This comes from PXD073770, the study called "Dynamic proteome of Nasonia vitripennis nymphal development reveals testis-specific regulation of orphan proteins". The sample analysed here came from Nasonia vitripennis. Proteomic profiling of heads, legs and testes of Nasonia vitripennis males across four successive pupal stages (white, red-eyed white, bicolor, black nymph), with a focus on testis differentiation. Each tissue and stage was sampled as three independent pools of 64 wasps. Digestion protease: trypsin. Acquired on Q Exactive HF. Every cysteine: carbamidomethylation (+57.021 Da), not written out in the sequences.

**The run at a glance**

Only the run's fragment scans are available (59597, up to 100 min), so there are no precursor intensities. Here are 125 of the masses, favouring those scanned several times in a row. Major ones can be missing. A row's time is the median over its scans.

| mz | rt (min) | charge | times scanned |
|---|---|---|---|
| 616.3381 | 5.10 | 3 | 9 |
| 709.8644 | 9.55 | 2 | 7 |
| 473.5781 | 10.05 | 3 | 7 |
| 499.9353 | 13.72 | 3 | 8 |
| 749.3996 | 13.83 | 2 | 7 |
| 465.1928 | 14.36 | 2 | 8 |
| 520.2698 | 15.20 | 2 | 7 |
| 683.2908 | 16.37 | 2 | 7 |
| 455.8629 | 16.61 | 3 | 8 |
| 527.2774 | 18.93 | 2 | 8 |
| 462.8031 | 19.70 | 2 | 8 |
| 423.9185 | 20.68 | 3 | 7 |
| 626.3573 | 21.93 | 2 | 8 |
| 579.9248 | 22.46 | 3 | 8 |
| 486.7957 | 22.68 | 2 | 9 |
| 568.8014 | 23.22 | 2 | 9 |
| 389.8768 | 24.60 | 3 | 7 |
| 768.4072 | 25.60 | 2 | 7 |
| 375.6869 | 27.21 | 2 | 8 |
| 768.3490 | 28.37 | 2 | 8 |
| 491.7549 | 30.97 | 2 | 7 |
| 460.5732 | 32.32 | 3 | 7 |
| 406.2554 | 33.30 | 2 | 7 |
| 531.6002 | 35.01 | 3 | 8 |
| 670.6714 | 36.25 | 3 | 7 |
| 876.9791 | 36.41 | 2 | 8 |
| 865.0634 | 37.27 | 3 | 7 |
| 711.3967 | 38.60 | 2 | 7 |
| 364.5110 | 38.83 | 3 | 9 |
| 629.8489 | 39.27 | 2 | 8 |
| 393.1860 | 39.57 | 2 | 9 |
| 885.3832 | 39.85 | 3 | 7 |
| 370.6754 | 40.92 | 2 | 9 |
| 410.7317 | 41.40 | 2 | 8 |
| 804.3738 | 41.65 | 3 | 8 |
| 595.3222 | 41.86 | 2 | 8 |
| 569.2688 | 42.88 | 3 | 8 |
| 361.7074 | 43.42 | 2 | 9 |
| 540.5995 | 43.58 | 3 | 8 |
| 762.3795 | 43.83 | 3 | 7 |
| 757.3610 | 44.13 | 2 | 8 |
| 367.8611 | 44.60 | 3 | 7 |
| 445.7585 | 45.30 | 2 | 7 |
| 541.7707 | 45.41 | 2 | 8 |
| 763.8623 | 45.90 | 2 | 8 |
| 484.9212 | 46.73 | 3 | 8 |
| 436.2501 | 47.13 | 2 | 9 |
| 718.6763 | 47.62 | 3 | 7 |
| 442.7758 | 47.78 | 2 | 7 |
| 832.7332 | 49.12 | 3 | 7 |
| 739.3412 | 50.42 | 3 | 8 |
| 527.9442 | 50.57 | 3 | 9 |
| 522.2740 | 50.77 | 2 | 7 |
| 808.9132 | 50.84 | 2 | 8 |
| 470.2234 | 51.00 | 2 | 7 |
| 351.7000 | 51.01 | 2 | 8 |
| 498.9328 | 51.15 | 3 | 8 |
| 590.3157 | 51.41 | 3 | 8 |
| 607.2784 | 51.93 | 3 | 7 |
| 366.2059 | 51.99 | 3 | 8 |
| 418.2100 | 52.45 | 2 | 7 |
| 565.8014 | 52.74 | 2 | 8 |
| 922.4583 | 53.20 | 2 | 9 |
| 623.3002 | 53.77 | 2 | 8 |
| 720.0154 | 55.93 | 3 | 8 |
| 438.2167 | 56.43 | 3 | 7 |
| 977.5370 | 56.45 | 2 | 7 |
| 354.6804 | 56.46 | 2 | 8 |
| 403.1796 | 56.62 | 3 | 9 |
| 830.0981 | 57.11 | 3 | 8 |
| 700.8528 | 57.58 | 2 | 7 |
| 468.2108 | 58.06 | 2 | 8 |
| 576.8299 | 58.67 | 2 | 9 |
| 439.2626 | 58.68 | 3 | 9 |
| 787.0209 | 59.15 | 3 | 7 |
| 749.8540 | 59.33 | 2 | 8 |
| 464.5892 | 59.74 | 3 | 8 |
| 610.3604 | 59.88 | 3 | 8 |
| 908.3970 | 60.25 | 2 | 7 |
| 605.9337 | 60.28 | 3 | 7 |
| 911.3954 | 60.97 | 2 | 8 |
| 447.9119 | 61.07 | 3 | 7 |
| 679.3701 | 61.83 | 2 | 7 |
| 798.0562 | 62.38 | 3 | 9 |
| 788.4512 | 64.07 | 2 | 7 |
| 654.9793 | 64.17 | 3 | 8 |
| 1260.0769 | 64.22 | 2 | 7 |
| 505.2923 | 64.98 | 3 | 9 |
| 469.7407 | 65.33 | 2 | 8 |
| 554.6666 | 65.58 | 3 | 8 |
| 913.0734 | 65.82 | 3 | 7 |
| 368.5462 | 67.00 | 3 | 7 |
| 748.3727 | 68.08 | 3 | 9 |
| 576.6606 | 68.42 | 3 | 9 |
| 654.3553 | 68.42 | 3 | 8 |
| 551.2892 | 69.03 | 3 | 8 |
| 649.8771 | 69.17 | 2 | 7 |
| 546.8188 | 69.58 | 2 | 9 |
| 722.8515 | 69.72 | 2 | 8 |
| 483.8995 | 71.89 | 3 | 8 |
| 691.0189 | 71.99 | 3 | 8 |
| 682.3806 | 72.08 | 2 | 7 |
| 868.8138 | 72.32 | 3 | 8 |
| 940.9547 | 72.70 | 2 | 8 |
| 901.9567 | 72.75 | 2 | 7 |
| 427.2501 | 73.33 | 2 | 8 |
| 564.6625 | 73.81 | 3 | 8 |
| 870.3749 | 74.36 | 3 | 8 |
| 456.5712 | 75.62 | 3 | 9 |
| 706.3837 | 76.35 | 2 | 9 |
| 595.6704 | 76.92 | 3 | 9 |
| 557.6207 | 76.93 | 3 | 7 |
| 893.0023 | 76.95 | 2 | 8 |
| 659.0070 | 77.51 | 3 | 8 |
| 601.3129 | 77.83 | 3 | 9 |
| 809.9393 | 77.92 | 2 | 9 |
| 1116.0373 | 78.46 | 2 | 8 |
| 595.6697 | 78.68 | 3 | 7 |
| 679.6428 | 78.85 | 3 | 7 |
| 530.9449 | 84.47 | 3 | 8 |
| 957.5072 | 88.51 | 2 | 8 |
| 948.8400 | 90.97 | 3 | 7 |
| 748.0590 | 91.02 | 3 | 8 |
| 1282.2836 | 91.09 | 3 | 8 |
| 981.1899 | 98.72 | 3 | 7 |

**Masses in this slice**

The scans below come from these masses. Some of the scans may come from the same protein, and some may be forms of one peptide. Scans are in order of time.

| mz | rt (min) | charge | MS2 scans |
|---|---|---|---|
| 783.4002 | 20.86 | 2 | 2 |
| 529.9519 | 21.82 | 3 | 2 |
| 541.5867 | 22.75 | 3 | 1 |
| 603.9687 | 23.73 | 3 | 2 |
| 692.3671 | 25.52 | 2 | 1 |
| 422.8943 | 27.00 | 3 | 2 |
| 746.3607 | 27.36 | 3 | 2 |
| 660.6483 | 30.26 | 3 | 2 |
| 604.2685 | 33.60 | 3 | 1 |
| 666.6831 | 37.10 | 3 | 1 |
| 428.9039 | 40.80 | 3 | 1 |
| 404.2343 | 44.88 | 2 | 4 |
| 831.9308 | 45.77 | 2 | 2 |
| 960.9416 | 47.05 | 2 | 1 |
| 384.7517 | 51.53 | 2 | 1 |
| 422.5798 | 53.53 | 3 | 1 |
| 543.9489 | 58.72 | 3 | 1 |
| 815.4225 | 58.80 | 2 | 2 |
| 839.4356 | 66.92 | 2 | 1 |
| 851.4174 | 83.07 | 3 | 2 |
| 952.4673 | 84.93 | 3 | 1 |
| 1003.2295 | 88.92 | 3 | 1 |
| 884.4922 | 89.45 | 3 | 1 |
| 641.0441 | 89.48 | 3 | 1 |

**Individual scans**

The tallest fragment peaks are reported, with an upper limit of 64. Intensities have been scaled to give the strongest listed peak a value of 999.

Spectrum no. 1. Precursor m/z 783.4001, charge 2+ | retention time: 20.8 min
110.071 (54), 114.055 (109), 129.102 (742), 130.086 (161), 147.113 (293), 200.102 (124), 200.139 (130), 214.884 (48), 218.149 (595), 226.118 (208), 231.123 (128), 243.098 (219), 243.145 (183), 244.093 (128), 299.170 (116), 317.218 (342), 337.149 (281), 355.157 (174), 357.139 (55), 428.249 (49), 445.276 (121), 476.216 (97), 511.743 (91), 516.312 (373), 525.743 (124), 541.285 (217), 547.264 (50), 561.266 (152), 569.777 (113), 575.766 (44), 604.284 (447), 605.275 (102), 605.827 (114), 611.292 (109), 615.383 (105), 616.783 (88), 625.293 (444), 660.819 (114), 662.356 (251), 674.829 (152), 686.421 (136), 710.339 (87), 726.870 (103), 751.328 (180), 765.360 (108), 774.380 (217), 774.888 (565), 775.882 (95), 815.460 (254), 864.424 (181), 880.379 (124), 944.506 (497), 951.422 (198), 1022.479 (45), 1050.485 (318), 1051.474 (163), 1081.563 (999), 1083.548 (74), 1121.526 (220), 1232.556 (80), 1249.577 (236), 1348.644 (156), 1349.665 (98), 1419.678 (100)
Peptide call: [+42.0106]-AENKHEEAVAQVAK [near certain, 99%]
Labelled peaks: y1 at 147.113; y2 at 218.149; y3 at 317.218; y4 at 445.276; y5 at 516.312; y6 at 615.383; y7 at 686.421; y8 at 815.460; y9 at 944.506; y10 at 1081.563; y10++ at 541.285; y12++ at 662.356; y13++ at 726.870; b1 at 114.055; b2 at 243.098; b3 at 357.139; b6 at 751.328; b7 at 880.379; b8 at 951.422; b8++ at 476.216; b9 at 1050.485; b9++ at 525.743; b10 at 1121.526; b10++ at 561.266; b11 at 1249.577; b11++ at 625.293; b12 at 1348.644; b12++ at 674.829; b13 at 1419.678; b13++ at 710.339; y1-H2O at 129.102; y1-NH3 at 130.086; y2-H2O at 200.139; y4-NH3 at 428.249; b5-H2O at 604.284; b5-NH3 at 605.275; b11-NH3 at 1232.556; b11-NH3++ at 616.783; precursor-H2O++ at 774.380; precursor-NH3++ at 774.888; int AQ at 200.102; int NK at 243.145; int EN at 244.093; int VAQ at 299.170; imm(H) at 110.071

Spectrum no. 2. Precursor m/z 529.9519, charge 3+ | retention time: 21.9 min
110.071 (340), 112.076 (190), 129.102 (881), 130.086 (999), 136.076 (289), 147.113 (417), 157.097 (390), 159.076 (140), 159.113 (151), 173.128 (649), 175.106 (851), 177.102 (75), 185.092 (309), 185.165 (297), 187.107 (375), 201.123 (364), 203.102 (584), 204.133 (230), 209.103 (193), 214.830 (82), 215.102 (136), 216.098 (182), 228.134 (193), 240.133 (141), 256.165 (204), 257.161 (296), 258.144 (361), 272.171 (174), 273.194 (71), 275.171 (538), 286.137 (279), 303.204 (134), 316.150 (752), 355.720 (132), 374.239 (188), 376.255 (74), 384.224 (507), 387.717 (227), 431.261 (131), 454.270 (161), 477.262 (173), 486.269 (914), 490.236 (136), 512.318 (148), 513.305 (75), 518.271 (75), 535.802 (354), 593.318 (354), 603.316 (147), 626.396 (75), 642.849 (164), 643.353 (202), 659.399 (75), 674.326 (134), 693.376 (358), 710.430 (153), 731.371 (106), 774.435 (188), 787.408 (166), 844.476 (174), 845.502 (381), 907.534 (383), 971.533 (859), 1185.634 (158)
Peptide call: TTTVDVPTM[+15.9949]HITKK [near certain, 99%]
Labelled peaks: y1 at 147.113; y3 at 376.255; y5 at 626.396; y8 at 971.533; y8++ at 486.269; y9++ at 535.802; y10 at 1185.634; y10++ at 593.318; y11++ at 642.849; y12++ at 693.376; b2 at 203.102; y1-H2O at 129.102; y1-NH3 at 130.086; y8-CH4SO at 907.534; y8-CH4SO++ at 454.270; y8-H2O++ at 477.262; b2-H2O at 185.092; b3-H2O at 286.137; a2 at 175.106; int TVD at 316.150; imm(H) at 110.071; y11++ isotope at 643.353

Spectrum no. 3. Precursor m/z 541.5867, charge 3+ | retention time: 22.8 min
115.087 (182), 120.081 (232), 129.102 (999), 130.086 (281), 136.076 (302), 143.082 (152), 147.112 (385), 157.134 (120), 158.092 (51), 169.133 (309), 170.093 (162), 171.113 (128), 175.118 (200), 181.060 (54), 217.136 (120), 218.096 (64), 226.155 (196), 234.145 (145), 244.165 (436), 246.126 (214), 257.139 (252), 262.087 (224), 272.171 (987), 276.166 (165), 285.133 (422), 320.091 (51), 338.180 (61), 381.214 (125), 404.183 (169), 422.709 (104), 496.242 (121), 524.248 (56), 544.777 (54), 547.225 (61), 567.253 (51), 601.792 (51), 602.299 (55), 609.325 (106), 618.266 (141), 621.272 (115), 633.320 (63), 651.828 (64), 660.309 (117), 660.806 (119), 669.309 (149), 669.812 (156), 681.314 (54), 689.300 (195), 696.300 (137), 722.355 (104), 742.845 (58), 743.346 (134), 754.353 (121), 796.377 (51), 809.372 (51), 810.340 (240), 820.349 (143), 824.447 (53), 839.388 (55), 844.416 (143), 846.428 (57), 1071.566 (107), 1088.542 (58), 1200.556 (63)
Peptide call: HFHSECSKLDFSK picked at isotope +1 [near certain, 99%]
Labelled peaks: y1 at 147.112; y2 at 234.145; y3 at 381.214; y4 at 496.242; y5 at 609.325; y7 at 824.447; y10 at 1200.556; y11++ at 669.309; y12++ at 742.845; b2 at 285.133; b10++ at 621.272; y1-H2O at 129.102; y1-NH3 at 130.086; y11-H2O++ at 660.309; y11-NH3++ at 660.806; b3-H2O at 404.183; a2 at 257.139; imm(F) at 120.081; y11++ isotope at 669.812; y12++ isotope at 743.346

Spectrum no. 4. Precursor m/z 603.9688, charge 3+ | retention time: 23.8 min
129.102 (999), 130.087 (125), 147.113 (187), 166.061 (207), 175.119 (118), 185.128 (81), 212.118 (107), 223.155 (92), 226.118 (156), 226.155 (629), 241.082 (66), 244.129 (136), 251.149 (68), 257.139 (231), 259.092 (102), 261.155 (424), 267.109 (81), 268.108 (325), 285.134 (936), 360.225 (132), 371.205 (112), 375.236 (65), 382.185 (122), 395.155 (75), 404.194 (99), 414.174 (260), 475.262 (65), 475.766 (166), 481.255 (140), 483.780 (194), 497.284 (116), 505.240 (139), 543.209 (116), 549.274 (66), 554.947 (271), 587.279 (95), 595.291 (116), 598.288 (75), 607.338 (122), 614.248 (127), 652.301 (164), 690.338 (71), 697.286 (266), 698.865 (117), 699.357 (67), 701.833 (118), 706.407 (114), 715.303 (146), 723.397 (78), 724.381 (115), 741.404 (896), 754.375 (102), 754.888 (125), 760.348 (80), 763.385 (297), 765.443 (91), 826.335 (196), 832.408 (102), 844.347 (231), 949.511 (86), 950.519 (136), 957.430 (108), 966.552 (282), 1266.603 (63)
Peptide call: FHEEATEPKPFHVNK [near certain, 99%]
Labelled peaks: y1 at 147.113; y2 at 261.155; y3 at 360.225; y4 at 497.284; y6 at 741.404; y6++ at 371.205; y8 at 966.552; y8++ at 483.780; y12++ at 698.865; y13++ at 763.385; y14+++ at 554.947; b2 at 285.134; b3 at 414.174; b6 at 715.303; b7 at 844.347; y1-H2O at 129.102; y1-NH3 at 130.087; y2-NH3 at 244.129; y6-NH3 at 724.381; y8-NH3++ at 475.262; y13-H2O++ at 754.375; b6-H2O at 697.286; b7-H2O at 826.335; a2 at 257.139; precursor-NH3+++ at 598.288; int PK at 226.155; int EE-H2O at 241.082; int EE at 259.092; int HE at 267.109; int PFH at 382.185; int PFHV at 481.255; int PKPFH at 607.338; int PKPFHV at 706.407

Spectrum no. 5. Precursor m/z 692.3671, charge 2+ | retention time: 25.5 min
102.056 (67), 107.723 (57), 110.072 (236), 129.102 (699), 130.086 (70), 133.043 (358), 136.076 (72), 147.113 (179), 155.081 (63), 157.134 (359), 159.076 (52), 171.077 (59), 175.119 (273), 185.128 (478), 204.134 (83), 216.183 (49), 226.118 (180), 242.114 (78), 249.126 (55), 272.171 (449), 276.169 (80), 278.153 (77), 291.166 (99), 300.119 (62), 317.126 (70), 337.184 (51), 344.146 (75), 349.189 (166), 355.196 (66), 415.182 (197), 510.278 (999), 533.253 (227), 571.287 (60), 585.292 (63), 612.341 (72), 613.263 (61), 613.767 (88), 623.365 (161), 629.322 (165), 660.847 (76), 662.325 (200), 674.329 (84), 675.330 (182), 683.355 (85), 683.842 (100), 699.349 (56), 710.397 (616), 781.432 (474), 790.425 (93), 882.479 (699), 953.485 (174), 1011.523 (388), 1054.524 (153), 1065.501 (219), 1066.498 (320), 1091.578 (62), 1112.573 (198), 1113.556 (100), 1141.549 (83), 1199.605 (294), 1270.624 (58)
Peptide call: IASTETASLPHTR [near certain, 99%]
Labelled peaks: y1 at 175.119; y2 at 276.169; y4 at 510.278; y5 at 623.365; y6 at 710.397; y7 at 781.432; y8 at 882.479; y9 at 1011.523; y10 at 1112.573; y11 at 1199.605; y12 at 1270.624; b2 at 185.128; b7 at 674.329; b4-H2O at 355.196; b6-H2O at 585.292; b10-H2O at 953.485; a2 at 157.134; precursor-H2O++ at 683.355; int AS at 159.076; imm(E) at 102.056; imm(H) at 110.072

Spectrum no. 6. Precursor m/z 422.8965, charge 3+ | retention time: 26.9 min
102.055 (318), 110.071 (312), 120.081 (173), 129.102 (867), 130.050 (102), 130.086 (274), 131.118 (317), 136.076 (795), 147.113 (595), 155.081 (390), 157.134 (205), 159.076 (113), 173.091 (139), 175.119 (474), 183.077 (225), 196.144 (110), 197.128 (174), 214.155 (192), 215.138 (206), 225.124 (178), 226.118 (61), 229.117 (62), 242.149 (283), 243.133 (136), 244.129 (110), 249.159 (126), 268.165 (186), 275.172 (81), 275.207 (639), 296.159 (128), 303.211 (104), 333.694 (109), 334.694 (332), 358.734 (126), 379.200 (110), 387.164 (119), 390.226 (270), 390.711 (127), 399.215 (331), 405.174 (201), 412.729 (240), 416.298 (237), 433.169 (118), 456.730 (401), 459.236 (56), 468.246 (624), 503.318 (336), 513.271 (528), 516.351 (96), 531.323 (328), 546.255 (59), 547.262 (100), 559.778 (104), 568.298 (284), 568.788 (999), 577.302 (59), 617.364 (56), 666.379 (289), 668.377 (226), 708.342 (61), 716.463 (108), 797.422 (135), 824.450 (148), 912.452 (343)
Peptide call: IQIDEHDLKR [near certain, 99%]
Labelled peaks: y1 at 175.119; y2 at 303.211; y3 at 416.298; y4 at 531.323; y5 at 668.377; y5++ at 334.694; y6 at 797.422; y6++ at 399.215; y7 at 912.452; y7++ at 456.730; y8++ at 513.271; y9++ at 577.302; b2 at 242.149; y9-H2O++ at 568.298; y9-NH3++ at 568.788; b2-NH3 at 225.124; a2 at 214.155; imm(E) at 102.055; imm(H) at 110.071

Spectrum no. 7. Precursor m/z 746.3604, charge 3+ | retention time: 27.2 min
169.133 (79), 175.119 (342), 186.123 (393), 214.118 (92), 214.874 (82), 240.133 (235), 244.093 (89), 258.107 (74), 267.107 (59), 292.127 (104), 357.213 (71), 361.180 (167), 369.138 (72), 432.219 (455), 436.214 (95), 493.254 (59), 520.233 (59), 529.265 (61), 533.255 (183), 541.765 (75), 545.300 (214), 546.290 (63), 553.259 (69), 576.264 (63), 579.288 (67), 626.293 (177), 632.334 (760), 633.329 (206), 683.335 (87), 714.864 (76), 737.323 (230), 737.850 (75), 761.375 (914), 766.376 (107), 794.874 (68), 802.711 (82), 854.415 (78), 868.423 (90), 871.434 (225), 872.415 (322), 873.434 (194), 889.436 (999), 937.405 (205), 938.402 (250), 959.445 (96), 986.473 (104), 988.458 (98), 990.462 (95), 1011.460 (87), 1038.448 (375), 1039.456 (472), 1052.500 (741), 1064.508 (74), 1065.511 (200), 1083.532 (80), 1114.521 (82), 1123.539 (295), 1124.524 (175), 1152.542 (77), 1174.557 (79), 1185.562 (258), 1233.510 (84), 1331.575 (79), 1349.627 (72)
Peptide call: EKVKEEQDQAYQESLAADR [near certain, 99%]
Labelled peaks: y1 at 175.119; y3 at 361.180; y4 at 432.219; y5 at 545.300; y6 at 632.334; y7 at 761.375; y8 at 889.436; y9 at 1052.500; y10 at 1123.539; y11++ at 626.293; y17++ at 990.462; b3 at 357.213; b8 at 986.473; b9 at 1114.521; b10 at 1185.562; y8-H2O at 871.434; y8-NH3 at 872.415; y8-H2O++ at 436.214; y10-H2O++ at 553.259; b2-H2O at 240.133; b7-NH3 at 854.415; int QD at 244.093; int EQ at 258.107; int YQ at 292.127

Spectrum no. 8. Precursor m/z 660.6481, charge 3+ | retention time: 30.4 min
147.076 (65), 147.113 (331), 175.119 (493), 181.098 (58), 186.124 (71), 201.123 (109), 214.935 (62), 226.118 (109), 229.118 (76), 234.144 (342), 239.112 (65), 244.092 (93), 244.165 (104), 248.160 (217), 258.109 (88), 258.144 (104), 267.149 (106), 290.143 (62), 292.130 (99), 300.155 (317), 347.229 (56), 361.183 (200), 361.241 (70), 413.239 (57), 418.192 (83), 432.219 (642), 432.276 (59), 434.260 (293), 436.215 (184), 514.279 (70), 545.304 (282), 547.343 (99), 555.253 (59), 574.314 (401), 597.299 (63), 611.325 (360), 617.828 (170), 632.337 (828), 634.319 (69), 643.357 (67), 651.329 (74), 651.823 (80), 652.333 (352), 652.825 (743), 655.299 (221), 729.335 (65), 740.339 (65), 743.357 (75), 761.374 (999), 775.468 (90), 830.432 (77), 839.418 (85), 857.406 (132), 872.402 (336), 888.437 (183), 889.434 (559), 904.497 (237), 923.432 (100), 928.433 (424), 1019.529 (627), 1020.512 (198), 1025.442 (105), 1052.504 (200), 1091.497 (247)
Relative to scan 7, this peptide measures about 257.14 Da lighter. Shared peaks include scan 7's y1, y3, y4, y5, y6, y7, y8 and y9. Shifted by that mass: scan 7's b8 to 729.335 (b6 here), b10 to 928.433 (b8 here).
Peptide call: VKEEQDQAYQESLAADR [near certain, 99%]
Labelled peaks: y1 at 175.119; y2 at 290.143; y3 at 361.183; y3++ at 181.098; y4 at 432.219; y5 at 545.304; y6 at 632.337; y7 at 761.374; y8 at 889.434; y9 at 1052.504; b6 at 729.335; b7 at 857.406; b8 at 928.433; b9 at 1091.497; y7-H2O at 743.357; y8-NH3 at 872.402; y8-H2O++ at 436.215; int SL at 201.123; int QD at 244.092; int EQ at 258.109; int KE at 258.144; int YQ at 292.130

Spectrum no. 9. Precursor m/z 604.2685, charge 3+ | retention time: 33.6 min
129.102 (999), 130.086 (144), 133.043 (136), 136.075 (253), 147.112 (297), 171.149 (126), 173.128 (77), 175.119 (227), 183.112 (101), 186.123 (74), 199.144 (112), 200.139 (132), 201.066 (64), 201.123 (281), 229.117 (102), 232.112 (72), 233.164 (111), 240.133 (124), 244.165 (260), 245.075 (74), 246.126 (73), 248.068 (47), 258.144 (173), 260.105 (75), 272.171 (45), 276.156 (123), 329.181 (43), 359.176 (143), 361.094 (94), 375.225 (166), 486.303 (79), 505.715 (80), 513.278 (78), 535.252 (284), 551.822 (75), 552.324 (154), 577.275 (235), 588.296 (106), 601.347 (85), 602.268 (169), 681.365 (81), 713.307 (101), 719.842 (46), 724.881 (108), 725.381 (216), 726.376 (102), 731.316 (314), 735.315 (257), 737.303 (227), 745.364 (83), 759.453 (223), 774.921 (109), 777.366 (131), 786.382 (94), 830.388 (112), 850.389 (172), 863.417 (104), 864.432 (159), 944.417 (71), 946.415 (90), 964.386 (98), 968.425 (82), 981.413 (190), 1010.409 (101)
Peptide call: AKESADEVNNW[+31.9898]CVEK [very likely, 85%]; alternatively something else [long shot, 15%]
Labelled peaks: y1 at 147.112; y2 at 276.156; y3 at 375.225; y4 at 535.252; y7 at 981.413; b2 at 200.139; b3 at 329.181; b6 at 602.268; b7 at 731.316; b8 at 830.388; b9 at 944.417; y1-H2O at 129.102; y1-NH3 at 130.086; y2-H2O at 258.144; y5-H2O at 735.315; y7-NH3 at 964.386; b2-NH3 at 183.112; b7-H2O at 713.307; imm(C(cam)) at 133.043

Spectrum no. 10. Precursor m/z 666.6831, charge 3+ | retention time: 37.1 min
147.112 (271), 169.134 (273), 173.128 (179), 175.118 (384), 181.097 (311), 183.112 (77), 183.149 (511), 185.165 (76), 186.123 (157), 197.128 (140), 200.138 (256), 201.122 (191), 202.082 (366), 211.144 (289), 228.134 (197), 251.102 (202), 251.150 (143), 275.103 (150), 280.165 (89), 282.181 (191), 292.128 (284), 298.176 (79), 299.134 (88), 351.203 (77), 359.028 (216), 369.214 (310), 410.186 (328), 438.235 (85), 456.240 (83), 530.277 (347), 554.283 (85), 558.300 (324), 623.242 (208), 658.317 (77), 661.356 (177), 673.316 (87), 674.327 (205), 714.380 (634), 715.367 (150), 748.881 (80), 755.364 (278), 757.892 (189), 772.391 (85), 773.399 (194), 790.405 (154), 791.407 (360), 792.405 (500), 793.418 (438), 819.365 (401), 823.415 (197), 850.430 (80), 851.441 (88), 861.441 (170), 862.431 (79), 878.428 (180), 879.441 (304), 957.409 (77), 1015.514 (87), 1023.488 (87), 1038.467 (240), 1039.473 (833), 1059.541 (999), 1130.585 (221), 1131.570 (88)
Peptide call: SNPIASPSLAPTAESSPSKR picked at isotope +1 [near certain, 99%]
Labelled peaks: y1 at 175.118; y6 at 661.356; y7 at 790.405; y8 at 861.441; y10 at 1059.541; y10++ at 530.277; y11 at 1130.585; y14++ at 714.380; y15++ at 757.892; y16++ at 793.418; b2 at 202.082; b3 at 299.134; y7-H2O at 772.391; y15-H2O++ at 748.881; b9-NH3 at 850.430; int PSL-H2O at 280.165; int PIA at 282.181; int PSL at 298.176; int PIAS at 369.214; y7-H2O isotope at 773.399; y7 isotope at 791.407

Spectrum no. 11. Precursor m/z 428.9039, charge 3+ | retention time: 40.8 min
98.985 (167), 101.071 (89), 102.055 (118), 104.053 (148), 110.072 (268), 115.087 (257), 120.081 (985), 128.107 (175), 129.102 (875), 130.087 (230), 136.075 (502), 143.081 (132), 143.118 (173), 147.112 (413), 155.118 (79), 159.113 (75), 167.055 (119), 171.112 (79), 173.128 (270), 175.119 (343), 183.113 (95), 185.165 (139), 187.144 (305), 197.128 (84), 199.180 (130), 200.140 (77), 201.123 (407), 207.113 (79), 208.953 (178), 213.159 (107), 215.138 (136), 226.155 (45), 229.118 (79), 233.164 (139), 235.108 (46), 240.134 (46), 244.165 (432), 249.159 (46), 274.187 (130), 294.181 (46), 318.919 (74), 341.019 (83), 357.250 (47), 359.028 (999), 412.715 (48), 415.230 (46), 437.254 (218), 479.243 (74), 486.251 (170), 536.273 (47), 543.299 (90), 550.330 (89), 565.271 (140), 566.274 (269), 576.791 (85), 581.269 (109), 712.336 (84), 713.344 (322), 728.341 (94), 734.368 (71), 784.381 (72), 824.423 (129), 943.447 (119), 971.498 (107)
Peptide call: VTLFSGHVAEPK [very likely, 90%]
Labelled peaks: y1 at 147.112; y2 at 244.165; y8 at 824.423; y8++ at 412.715; y9 at 971.498; y9++ at 486.251; b2 at 201.123; y1-H2O at 129.102; y1-NH3 at 130.087; y2-H2O at 226.155; b2-H2O at 183.113; a2 at 173.128; imm(E) at 102.055; imm(H) at 110.072; imm(F) at 120.081

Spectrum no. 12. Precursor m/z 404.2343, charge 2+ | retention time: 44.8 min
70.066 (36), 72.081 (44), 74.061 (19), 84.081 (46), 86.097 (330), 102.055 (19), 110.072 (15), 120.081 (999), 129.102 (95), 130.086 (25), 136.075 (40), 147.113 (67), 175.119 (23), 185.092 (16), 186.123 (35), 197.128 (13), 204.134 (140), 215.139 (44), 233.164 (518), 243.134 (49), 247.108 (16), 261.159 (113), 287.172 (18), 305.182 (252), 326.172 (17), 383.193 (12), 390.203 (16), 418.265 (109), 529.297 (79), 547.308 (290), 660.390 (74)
Peptide call: FLEITGK [near certain, 98%]
Labelled peaks: y1 at 147.113; y2 at 204.134; y3 at 305.182; y4 at 418.265; y5 at 547.308; y6 at 660.390; b2 at 261.159; b3 at 390.203; y1-H2O at 129.102; y1-NH3 at 130.086; y2-H2O at 186.123; y3-H2O at 287.172; y5-H2O at 529.297; a2 at 233.164; int IT-H2O at 197.128; int IT at 215.139; int LE at 243.134; imm(T) at 74.061; imm(K-NH3) at 84.081; imm(L/I) at 86.097; imm(E) at 102.055; imm(F) at 120.081

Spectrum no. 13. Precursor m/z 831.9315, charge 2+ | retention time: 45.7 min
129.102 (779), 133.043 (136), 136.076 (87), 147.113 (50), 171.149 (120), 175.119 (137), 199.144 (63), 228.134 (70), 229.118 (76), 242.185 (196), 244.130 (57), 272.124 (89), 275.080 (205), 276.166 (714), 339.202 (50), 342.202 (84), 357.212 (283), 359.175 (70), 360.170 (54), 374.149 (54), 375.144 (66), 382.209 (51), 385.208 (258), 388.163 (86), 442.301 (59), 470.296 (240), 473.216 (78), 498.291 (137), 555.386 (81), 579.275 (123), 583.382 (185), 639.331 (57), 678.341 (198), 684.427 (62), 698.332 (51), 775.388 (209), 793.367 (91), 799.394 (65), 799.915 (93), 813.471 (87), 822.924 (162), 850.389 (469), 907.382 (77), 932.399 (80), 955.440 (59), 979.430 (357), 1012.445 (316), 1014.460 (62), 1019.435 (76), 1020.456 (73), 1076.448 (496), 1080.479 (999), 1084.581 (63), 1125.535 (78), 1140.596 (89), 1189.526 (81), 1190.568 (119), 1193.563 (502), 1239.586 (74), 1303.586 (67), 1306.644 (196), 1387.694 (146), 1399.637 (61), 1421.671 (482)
Peptide call: IKDLLTEGDVTSDTR [near certain, 99%]
Labelled peaks: y1 at 175.119; y2 at 276.166; y5 at 579.275; y6 at 678.341; y7 at 793.367; y8 at 850.389; y9 at 979.430; y10 at 1080.479; y11 at 1193.563; y12 at 1306.644; y13 at 1421.671; y14++ at 775.388; b2 at 242.185; b3 at 357.212; b4 at 470.296; b5 at 583.382; b6 at 684.427; b7 at 813.471; b10 at 1084.581; b13 at 1387.694; b3-H2O at 339.202; a4 at 442.301; a5 at 555.386; precursor-H2O++ at 822.924; int DL at 229.118; int KD at 244.130; int GDV at 272.124; int DLL at 342.202
Likely also present: VVCNIGSSM[+15.9949]SCYLR [z=2] - b2 at 199.144; b3 at 359.175; b4 at 473.216; y5 at 698.332; y7 at 932.399; y9 at 1076.448; y10 at 1189.526

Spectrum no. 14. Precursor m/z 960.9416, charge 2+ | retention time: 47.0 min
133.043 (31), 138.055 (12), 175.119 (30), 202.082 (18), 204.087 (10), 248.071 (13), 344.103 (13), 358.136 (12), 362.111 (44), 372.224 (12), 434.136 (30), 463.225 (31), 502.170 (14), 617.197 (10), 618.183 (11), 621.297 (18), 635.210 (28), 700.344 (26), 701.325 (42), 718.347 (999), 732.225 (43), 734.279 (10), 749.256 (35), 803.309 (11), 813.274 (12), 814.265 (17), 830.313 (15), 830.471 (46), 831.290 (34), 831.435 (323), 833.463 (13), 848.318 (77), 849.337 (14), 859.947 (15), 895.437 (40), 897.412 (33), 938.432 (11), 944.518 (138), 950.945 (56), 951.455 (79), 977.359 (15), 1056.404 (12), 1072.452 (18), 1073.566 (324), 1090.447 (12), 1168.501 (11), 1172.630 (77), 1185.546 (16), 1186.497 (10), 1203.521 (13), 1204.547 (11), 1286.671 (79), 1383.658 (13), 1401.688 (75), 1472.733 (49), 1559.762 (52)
Peptide call: NSCSADNVEILPGTSNSR [near certain, 99%]
Labelled peaks: y1 at 175.119; y4 at 463.225; y6 at 621.297; y7 at 718.347; y8 at 831.435; y9 at 944.518; y10 at 1073.566; y11 at 1172.630; y12 at 1286.671; y13 at 1401.688; y14 at 1472.733; y15 at 1559.762; b2 at 202.082; b3 at 362.111; b6 at 635.210; b7 at 749.256; b8 at 848.318; b9 at 977.359; b10 at 1090.447; b11 at 1203.521; y7-H2O at 700.344; y7-NH3 at 701.325; b3-H2O at 344.103; b5-H2O at 502.170; b6-H2O at 617.197; b6-NH3 at 618.183; b7-NH3 at 732.225; b8-H2O at 830.313; b8-NH3 at 831.290; b10-H2O at 1072.452; b11-NH3 at 1186.497; int SC at 248.071; int CSAD at 434.136; imm(C(cam)) at 133.043

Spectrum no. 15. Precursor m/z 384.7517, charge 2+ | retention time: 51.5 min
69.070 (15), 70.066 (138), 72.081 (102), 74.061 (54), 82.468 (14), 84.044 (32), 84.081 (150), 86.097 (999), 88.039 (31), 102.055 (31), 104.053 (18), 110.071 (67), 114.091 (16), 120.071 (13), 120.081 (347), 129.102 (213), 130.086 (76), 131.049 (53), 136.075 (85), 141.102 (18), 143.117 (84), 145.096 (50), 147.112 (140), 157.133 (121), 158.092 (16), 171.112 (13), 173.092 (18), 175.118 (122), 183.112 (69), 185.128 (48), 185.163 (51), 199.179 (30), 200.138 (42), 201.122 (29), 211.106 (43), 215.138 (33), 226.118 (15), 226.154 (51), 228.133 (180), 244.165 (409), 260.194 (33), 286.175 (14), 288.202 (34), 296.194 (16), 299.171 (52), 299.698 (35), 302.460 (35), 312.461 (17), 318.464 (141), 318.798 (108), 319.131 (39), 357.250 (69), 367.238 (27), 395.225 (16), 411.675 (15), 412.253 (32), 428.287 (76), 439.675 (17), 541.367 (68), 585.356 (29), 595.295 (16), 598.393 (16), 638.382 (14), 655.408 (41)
Peptide call: INLALPK [very likely, 95%]; alternatively LNIALPK [long shot, 5%]
I/L variants: identical fragment masses.
Labelled peaks for the first candidate: y1 at 147.112; y2 at 244.165; y3 at 357.250; y4 at 428.287; y5 at 541.367; y6 at 655.408; b2 at 228.133; b4 at 412.253; y1-H2O at 129.102; y1-NH3 at 130.086; y2-H2O at 226.154; y6-NH3 at 638.382; b2-NH3 at 211.106; b4-NH3 at 395.225; a2 at 200.138; int LA-CO at 157.133; int LA at 185.128; int NLA at 299.171; imm(P) at 70.066; imm(K-NH3) at 84.081; imm(L/I) at 86.097

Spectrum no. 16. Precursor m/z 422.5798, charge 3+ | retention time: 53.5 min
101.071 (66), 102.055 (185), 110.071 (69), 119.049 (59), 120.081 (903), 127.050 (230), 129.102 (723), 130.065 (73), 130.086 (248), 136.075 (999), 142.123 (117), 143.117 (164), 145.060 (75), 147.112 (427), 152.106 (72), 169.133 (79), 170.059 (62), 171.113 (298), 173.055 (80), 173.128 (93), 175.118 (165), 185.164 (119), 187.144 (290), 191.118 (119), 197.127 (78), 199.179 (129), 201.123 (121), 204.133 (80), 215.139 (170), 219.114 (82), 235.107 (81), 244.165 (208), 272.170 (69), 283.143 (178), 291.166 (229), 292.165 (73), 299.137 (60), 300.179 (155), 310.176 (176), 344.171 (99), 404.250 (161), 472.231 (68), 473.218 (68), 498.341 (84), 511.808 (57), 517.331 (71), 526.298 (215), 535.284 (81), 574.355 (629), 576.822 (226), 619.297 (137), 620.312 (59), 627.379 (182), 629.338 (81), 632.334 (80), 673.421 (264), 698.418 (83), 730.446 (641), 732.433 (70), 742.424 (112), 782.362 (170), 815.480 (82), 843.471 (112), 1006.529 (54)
Peptide call: LTIDRPFIYK [near certain, 99%]
Labelled peaks: y1 at 147.112; y2 at 310.176; y8++ at 526.298; y9++ at 576.822; b2 at 215.139; b5++ at 300.179; b7 at 843.471; y1-H2O at 129.102; y1-NH3 at 130.086; y2-H2O at 292.165; b2-H2O at 197.127; a2 at 187.144; a7 at 815.480; imm(F) at 120.081; imm(Y) at 136.075
Likely also present: LGVGLLSGK [z=2] - b2 at 171.113; y2 at 204.133; y3 at 291.166; y4 at 404.250; y5 at 517.331; y6 at 574.355; y7 at 673.421; y8 at 730.446

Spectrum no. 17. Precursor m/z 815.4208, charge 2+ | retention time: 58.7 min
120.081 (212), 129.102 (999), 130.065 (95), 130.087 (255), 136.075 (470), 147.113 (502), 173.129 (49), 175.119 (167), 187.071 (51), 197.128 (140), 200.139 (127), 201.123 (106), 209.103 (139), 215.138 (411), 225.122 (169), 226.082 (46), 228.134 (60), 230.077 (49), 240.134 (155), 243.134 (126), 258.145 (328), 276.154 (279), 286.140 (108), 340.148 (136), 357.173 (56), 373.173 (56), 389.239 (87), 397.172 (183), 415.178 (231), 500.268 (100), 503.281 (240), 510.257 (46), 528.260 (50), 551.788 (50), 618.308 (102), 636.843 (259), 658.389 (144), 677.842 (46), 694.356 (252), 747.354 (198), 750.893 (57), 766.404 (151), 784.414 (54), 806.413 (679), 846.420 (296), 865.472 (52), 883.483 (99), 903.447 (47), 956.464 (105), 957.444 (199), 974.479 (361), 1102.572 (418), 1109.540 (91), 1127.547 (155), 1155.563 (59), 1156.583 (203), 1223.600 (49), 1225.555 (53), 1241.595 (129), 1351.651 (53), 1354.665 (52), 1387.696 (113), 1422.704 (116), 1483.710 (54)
Peptide call: EIDGLKQVEDNLEK [near certain, 99%]
Labelled peaks: y1 at 147.113; y2 at 276.154; y3 at 389.239; y4 at 503.281; y5 at 618.308; y6 at 747.354; y7 at 846.420; y8 at 974.479; y9 at 1102.572; y9++ at 551.788; y11++ at 636.843; y12 at 1387.696; y12++ at 694.356; y13++ at 750.893; b2 at 243.134; b4 at 415.178; b5 at 528.260; b7 at 784.414; b8 at 883.483; b10 at 1127.547; b11 at 1241.595; b12 at 1354.665; b12++ at 677.842; b13 at 1483.710; y1-H2O at 129.102; y1-NH3 at 130.087; y2-H2O at 258.145; y8-H2O at 956.464; y8-NH3 at 957.444; b2-H2O at 225.122; b3-H2O at 340.148; b4-H2O at 397.172; b5-H2O at 510.257; b7-H2O at 766.404; b8-H2O at 865.472; b10-H2O at 1109.540; b11-H2O at 1223.600; a2 at 215.138; a5 at 500.268; precursor-H2O++ at 806.413; int QV-CO at 200.139; int QV at 228.134; int DN at 230.077; int IDG at 286.140; int QVE at 357.173

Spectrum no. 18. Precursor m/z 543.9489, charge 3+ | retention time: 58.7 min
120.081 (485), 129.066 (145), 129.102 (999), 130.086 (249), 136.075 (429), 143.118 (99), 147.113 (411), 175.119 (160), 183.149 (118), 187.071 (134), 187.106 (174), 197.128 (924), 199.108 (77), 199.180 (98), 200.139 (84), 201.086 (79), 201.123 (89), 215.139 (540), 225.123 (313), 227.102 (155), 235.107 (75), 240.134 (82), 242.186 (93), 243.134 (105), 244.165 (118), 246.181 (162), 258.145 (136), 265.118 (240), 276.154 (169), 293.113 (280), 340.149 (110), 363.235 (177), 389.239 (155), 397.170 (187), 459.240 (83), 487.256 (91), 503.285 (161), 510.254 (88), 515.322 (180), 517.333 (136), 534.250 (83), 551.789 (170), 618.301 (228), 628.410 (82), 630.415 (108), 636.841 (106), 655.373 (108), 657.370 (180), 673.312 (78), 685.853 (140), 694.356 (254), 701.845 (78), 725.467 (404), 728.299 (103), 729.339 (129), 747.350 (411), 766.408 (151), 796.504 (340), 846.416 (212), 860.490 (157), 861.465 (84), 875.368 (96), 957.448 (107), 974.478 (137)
Same neutral mass as scan 17, at another charge and at about the same time. The peaks in common include that scan's y4, y5, y6, y7, y8, y9++, y11++ and y12++.
Peptide call: EIDGLKQVEDNLEK [near certain, 99%]
Labelled peaks: y1 at 147.113; y2 at 276.154; y3 at 389.239; y4 at 503.285; y5 at 618.301; y6 at 747.350; y7 at 846.416; y8 at 974.478; y9++ at 551.789; y11++ at 636.841; y12++ at 694.356; b2 at 243.134; y1-H2O at 129.102; y1-NH3 at 130.086; y2-H2O at 258.145; y6-H2O at 729.339; y8-NH3 at 957.448; b2-H2O at 225.123; b3-H2O at 340.149; b4-H2O at 397.170; b5-H2O at 510.254; b7-H2O at 766.408; a2 at 215.139

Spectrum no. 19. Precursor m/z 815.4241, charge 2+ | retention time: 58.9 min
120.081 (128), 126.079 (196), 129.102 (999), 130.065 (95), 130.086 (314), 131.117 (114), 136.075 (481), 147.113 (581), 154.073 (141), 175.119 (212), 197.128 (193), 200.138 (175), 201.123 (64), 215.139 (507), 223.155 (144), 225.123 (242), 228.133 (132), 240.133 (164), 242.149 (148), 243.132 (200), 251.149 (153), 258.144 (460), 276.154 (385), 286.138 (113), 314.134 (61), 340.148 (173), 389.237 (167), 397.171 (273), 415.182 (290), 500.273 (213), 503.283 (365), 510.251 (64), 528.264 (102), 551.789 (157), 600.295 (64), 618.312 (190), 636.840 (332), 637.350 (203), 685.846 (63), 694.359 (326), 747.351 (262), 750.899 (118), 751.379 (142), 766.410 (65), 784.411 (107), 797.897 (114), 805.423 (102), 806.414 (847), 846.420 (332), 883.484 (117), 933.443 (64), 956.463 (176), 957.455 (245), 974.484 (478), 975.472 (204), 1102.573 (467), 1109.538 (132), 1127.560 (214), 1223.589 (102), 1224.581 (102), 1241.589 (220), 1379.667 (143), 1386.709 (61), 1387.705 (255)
Same precursor as scan 17 and at about the same time. Shared peaks include that scan's y7, y8, y9, y9++, y11++, y12, y12++ and y13++.
Peptide call: EIDGLKQVEDNLEK [near certain, 99%]
Labelled peaks: y1 at 147.113; y2 at 276.154; y3 at 389.237; y4 at 503.283; y5 at 618.312; y6 at 747.351; y7 at 846.420; y8 at 974.484; y9 at 1102.573; y9++ at 551.789; y11++ at 636.840; y12 at 1387.705; y12++ at 694.359; y13++ at 750.899; b2 at 243.132; b4 at 415.182; b5 at 528.264; b7 at 784.411; b8 at 883.484; b10 at 1127.560; b11 at 1241.589; y1-H2O at 129.102; y1-NH3 at 130.086; y2-H2O at 258.144; y5-H2O at 600.295; y8-H2O at 956.463; y8-NH3 at 957.455; y12-NH3++ at 685.846; b2-H2O at 225.123; b3-H2O at 340.148; b4-H2O at 397.171; b5-H2O at 510.251; b7-H2O at 766.410; b10-H2O at 1109.538; b11-H2O at 1223.589; b11-NH3 at 1224.581; a2 at 215.139; a5 at 500.273; precursor-H2O++ at 806.414; int QV-CO at 200.138; int QV at 228.133; int IDG at 286.138

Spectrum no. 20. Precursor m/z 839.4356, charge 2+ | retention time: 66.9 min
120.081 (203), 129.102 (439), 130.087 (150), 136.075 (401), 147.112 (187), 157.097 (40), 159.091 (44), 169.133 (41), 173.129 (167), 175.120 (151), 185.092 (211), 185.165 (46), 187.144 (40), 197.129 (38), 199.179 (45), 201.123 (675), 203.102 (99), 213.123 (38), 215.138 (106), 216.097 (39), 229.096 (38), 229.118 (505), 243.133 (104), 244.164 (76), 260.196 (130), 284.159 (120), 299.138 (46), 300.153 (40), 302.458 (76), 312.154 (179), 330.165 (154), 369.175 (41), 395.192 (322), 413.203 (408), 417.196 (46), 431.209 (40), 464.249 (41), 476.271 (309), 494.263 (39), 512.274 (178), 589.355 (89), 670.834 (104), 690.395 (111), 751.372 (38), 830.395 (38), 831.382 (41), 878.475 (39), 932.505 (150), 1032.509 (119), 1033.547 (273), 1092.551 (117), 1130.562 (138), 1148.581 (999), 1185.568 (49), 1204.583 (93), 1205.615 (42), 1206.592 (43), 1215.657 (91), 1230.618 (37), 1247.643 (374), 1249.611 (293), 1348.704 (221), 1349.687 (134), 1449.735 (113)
Peptide call: DLTTVDTNQTLSELK [very likely, 90%]
Labelled peaks: y1 at 147.112; y2 at 260.196; y4 at 476.271; y5 at 589.355; y6 at 690.395; y8 at 932.505; y9 at 1033.547; y10 at 1148.581; y11 at 1247.643; y12 at 1348.704; y13 at 1449.735; b2 at 229.118; b3 at 330.165; b4 at 431.209; y1-H2O at 129.102; y1-NH3 at 130.087; y10-H2O at 1130.562; y11-NH3 at 1230.618; b3-H2O at 312.154; b4-H2O at 413.203; b5-H2O at 512.274; b11-NH3 at 1185.568; a2 at 201.123; int TT-H2O at 185.092; int LT-CO at 187.144; int LT-H2O at 197.129; int TT at 203.102; int LT at 215.138; int TN at 216.097; int EL at 243.133; int TTVD at 417.196

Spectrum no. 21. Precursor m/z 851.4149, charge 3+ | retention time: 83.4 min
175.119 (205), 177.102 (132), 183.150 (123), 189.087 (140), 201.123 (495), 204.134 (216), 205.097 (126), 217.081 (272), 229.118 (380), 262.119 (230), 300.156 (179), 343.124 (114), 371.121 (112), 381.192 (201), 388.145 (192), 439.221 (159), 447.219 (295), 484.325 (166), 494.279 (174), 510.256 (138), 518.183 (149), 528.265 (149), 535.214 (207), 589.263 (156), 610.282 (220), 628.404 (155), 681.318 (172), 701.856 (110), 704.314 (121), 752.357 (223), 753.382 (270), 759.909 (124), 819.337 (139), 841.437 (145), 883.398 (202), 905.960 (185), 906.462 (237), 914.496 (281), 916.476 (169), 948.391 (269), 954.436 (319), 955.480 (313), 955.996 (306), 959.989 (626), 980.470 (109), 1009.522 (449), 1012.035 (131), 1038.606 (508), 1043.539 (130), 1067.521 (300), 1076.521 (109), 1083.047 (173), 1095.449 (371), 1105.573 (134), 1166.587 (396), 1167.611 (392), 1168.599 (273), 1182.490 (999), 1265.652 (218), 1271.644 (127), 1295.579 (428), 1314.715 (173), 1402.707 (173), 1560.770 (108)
Peptide call: TDGNFVSSALSAHVVLAMAAYGADGK [very likely, 90%]
Labelled peaks: y2 at 204.134; y5 at 447.219; y6 at 610.282; y7 at 681.318; y8 at 752.357; y9 at 883.398; y10 at 954.436; y11 at 1067.521; y12 at 1166.587; y13 at 1265.652; y14 at 1402.707; y14++ at 701.856; y16 at 1560.770; y19++ at 916.476; y20++ at 959.989; y21++ at 1009.522; y22++ at 1083.047; y24++ at 1168.599; b2 at 217.081; b4 at 388.145; b5 at 535.214; b4-NH3 at 371.121; b5-NH3 at 518.183; a2 at 189.087
Likely also present: GFGFLSFEDEDAVDR [z=2] - y1 at 175.119; b2 at 205.097; b3 at 262.119; y8 at 948.391; y10 at 1182.490; y11 at 1295.579

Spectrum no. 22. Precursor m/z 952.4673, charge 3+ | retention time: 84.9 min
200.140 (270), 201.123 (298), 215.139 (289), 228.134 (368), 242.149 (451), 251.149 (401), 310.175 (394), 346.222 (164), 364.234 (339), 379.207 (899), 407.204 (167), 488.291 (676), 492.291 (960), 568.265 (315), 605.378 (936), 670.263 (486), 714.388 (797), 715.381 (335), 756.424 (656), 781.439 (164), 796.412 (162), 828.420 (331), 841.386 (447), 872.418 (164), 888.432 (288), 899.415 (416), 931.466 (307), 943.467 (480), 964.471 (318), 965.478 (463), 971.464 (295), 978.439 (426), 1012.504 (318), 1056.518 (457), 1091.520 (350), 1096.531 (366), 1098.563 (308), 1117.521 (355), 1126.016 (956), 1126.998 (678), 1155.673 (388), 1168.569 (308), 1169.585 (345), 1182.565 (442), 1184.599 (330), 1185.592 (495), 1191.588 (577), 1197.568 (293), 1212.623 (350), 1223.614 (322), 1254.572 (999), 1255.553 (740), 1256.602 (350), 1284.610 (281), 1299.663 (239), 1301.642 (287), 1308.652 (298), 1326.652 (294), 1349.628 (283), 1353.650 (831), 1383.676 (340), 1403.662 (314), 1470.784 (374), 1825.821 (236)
Peptide call: IQHLIPDNVEDEVVGTMHFIEEYK [near certain, 99%]
Labelled peaks: y2 at 310.175; y4 at 568.265; y6 at 828.420; y7 at 965.478; y8 at 1096.531; y9 at 1197.568; y10 at 1254.572; y11 at 1353.650; y15 at 1825.821; y19++ at 1126.016; y20++ at 1182.565; b2 at 242.149; b3 at 379.207; b4 at 492.291; b5 at 605.378; b12 at 1403.662; y19-NH3++ at 1117.521; b11-H2O at 1256.602; int HLI at 364.234

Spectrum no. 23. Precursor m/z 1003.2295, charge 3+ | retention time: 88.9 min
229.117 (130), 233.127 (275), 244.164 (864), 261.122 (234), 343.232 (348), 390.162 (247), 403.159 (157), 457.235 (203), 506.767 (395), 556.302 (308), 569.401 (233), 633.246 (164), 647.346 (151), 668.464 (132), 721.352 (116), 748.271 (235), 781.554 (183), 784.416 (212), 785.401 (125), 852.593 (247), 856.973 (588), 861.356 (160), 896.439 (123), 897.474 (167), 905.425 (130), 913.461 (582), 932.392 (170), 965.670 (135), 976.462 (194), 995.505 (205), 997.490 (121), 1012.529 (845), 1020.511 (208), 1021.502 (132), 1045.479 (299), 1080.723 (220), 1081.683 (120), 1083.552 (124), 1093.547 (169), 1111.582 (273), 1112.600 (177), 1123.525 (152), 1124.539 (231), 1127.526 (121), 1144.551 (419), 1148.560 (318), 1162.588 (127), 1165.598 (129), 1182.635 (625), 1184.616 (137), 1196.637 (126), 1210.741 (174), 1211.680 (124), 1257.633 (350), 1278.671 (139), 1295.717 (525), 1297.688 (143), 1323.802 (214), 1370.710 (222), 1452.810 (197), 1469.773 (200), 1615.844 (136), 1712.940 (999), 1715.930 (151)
Peptide call: DLKELNAEVVALPYENEDLALVIIVPK [near certain, 99%]
Labelled peaks: y2 at 244.164; y3 at 343.232; y5 at 569.401; y6 at 668.464; y7 at 781.554; y8 at 852.593; y9 at 965.670; y12 at 1323.802; y13 at 1452.810; y15 at 1712.940; y15++ at 856.973; b2 at 229.117; b7 at 784.416; b8 at 913.461; b8++ at 457.235; b9 at 1012.529; b9++ at 506.767; b10 at 1111.582; b10++ at 556.302; b11 at 1182.635; b12 at 1295.717; y22-NH3++ at 1196.637; b8-NH3 at 896.439; b9-NH3 at 995.505; b11-NH3 at 1165.598; b12-NH3 at 1278.671; int PY-CO at 233.127; int PY at 261.122; int PYE at 390.162; int PYENE at 633.246; int PYENED at 748.271

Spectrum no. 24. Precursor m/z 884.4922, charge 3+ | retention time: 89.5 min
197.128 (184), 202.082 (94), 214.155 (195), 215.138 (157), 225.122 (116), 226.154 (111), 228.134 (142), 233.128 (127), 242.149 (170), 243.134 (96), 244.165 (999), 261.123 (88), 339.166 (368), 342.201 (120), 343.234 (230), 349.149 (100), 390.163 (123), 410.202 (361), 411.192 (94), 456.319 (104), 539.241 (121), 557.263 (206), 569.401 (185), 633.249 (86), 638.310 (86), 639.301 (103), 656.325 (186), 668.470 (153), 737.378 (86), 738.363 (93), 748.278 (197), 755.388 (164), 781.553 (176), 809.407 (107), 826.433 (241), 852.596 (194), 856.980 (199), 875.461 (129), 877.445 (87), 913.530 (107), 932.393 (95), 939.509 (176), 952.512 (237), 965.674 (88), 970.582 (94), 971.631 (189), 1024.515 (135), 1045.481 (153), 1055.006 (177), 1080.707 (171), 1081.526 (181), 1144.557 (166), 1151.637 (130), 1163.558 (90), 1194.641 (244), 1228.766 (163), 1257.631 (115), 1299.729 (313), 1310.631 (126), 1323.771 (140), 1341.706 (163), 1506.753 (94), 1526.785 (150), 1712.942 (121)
Compared with scan 23, this peptide measures about 356.21 Da lighter. The peaks in common include scan 23's y3, y5, y6, y7, y8, y9, y15 and y15++. Moved by the same mass: that scan's b8 to 557.263 (b5 here), b9 to 656.325 (b6 here), b11 to 826.433 (b8 here), b12 to 939.509 (b9 here).
Peptide call: ELNAEVVALPYENEDLALVIIVPK [near certain, 99%]
Labelled peaks: y2 at 244.165; y3 at 343.234; y4 at 456.319; y5 at 569.401; y6 at 668.470; y7 at 781.553; y8 at 852.596; y9 at 965.674; y10 at 1080.707; y12 at 1323.771; y15 at 1712.942; y15++ at 856.980; y16++ at 913.530; b2 at 243.134; b5 at 557.263; b6 at 656.325; b7 at 755.388; b8 at 826.433; b9 at 939.509; y2-H2O at 226.154; b2-H2O at 225.122; b3-H2O at 339.166; b4-H2O at 410.202; b4-NH3 at 411.192; b5-H2O at 539.241; b6-H2O at 638.310; b6-NH3 at 639.301; b7-H2O at 737.378; b7-NH3 at 738.363; b8-NH3 at 809.407; a2 at 215.138; int VP at 197.128; int LN at 228.134; int PY-CO at 233.128; int PY at 261.123; int PYE at 390.163; int PYENE at 633.249; int PYENED at 748.278

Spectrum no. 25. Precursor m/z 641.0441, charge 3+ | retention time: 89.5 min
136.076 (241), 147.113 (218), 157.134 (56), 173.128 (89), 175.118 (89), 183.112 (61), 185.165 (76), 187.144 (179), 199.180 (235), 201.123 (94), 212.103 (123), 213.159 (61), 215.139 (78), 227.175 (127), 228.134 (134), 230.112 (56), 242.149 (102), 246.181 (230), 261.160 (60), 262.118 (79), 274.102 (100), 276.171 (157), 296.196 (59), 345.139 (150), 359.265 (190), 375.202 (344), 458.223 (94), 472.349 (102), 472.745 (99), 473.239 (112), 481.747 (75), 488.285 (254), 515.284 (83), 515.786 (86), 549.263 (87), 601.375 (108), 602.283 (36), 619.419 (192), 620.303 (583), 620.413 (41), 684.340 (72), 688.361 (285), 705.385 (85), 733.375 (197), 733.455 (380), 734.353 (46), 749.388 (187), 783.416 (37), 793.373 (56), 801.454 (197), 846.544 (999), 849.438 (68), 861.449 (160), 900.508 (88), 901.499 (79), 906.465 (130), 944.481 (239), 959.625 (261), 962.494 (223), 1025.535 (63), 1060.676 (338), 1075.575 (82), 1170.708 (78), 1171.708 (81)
Peptide call: FKSDAALQTILNFLIVK [near certain, 99%]
Labelled peaks: y1 at 147.113; y2 at 246.181; y3 at 359.265; y4 at 472.349; y5 at 619.419; y6 at 733.455; y7 at 846.544; y8 at 959.625; y9 at 1060.676; b2 at 276.171; b5 at 549.263; b6 at 620.303; b8 at 861.449; b9 at 962.494; b9++ at 481.747; b10 at 1075.575; y10-NH3 at 1171.708; b9-H2O at 944.481; b9-H2O++ at 472.745; b9-NH3++ at 473.239; int IV-CO at 185.165; int TI-CO at 187.144; int IL-CO at 199.180; int QT-H2O at 212.103; int IV at 213.159; int TI at 215.139; int IL at 227.175; int LN at 228.134; int QT at 230.112; int LQ at 242.149; int FL at 261.160; int NF at 262.118; int SDA at 274.102; int SDAA at 345.139; int LNF at 375.202; int ILNF at 488.285

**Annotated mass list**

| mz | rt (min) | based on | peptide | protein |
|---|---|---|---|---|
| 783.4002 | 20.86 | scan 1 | [+42.0106]-AENKHEEAVAQVAK | Serpin domain-containing protein (A0A7M7H6Y7) |
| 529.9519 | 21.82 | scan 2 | TTTVDVPTM[+15.9949]HITKK | Serpin domain-containing protein (A0A7M7H6Y7) |
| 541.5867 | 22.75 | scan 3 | HFHSECSKLDFSK picked at isotope +1 | Serpin domain-containing protein (A0A7M7H6Y7) |
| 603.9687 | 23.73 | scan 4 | FHEEATEPKPFHVNK | Serpin domain-containing protein (A0A7M7H6Y7) |
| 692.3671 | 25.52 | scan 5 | IASTETASLPHTR | UBX domain-containing protein (A0A7M7G387) |
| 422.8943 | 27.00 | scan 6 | IQIDEHDLKR | Serpin domain-containing protein (A0A7M7H6Y7) |
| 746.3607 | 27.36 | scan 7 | EKVKEEQDQAYQESLAADR | UBX domain-containing protein (A0A7M7G387) |
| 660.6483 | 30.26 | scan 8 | VKEEQDQAYQESLAADR | UBX domain-containing protein (A0A7M7G387) |
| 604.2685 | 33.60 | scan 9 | AKESADEVNNW[+31.9898]CVEK | Serpin domain-containing protein (A0A7M7H6Y7) |
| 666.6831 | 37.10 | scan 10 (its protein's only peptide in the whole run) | SNPIASPSLAPTAESSPSKR picked at isotope +1 | Uncharacterized protein (A0A7M7GFT3) (rests on one peptide) |
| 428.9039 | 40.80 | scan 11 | VTLFSGHVAEPK | Serpin domain-containing protein (A0A7M7H6Y7) |
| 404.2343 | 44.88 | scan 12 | FLEITGK | Serpin domain-containing protein (A0A7M7H6Y7) |
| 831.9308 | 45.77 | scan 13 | IKDLLTEGDVTSDTR | Serpin domain-containing protein (A0A7M7H6Y7) |
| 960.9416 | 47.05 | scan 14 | NSCSADNVEILPGTSNSR | UBX domain-containing protein (A0A7M7G387) |
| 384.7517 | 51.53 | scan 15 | INLALPK | Serpin domain-containing protein (A0A7M7H6Y7) |
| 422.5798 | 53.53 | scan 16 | LTIDRPFIYK | a variant or close relative of Serpin domain-containing protein (A0A7M7H6Y7) |
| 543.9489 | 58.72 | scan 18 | EIDGLKQVEDNLEK | Serpin domain-containing protein (A0A7M7H6Y7) |
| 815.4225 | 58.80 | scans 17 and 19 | EIDGLKQVEDNLEK | Serpin domain-containing protein (A0A7M7H6Y7) |
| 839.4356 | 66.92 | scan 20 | DLTTVDTNQTLSELK | UBX domain-containing protein (A0A7M7G387) |
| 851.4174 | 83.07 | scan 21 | TDGNFVSSALSAHVVLAMAAYGADGK | Serpin domain-containing protein (A0A7M7H6Y7) |
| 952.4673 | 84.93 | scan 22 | IQHLIPDNVEDEVVGTMHFIEEYK | UBX domain-containing protein (A0A7M7G387) |
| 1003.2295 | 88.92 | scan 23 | DLKELNAEVVALPYENEDLALVIIVPK | Serpin domain-containing protein (A0A7M7H6Y7) |
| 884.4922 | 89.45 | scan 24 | ELNAEVVALPYENEDLALVIIVPK | Serpin domain-containing protein (A0A7M7H6Y7) |
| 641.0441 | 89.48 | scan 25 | FKSDAALQTILNFLIVK | UBX domain-containing protein (A0A7M7G387) |

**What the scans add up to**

- Scans 1, 2, 3, 4, 6, 9, 11, 12, 13, 15, 16, 17, 18, 19, 21, 23 and 24: 15 peptides of Serpin domain-containing protein (A0A7M7H6Y7) or of its close relatives.
- Scans 5, 7, 8, 14, 20, 22 and 25: 7 peptides of UBX domain-containing protein (100116516, A0A7M7G387). These scans cover residues 71-101, 337-360, 523-541, 611-627 and 644-658 of its 670 residues.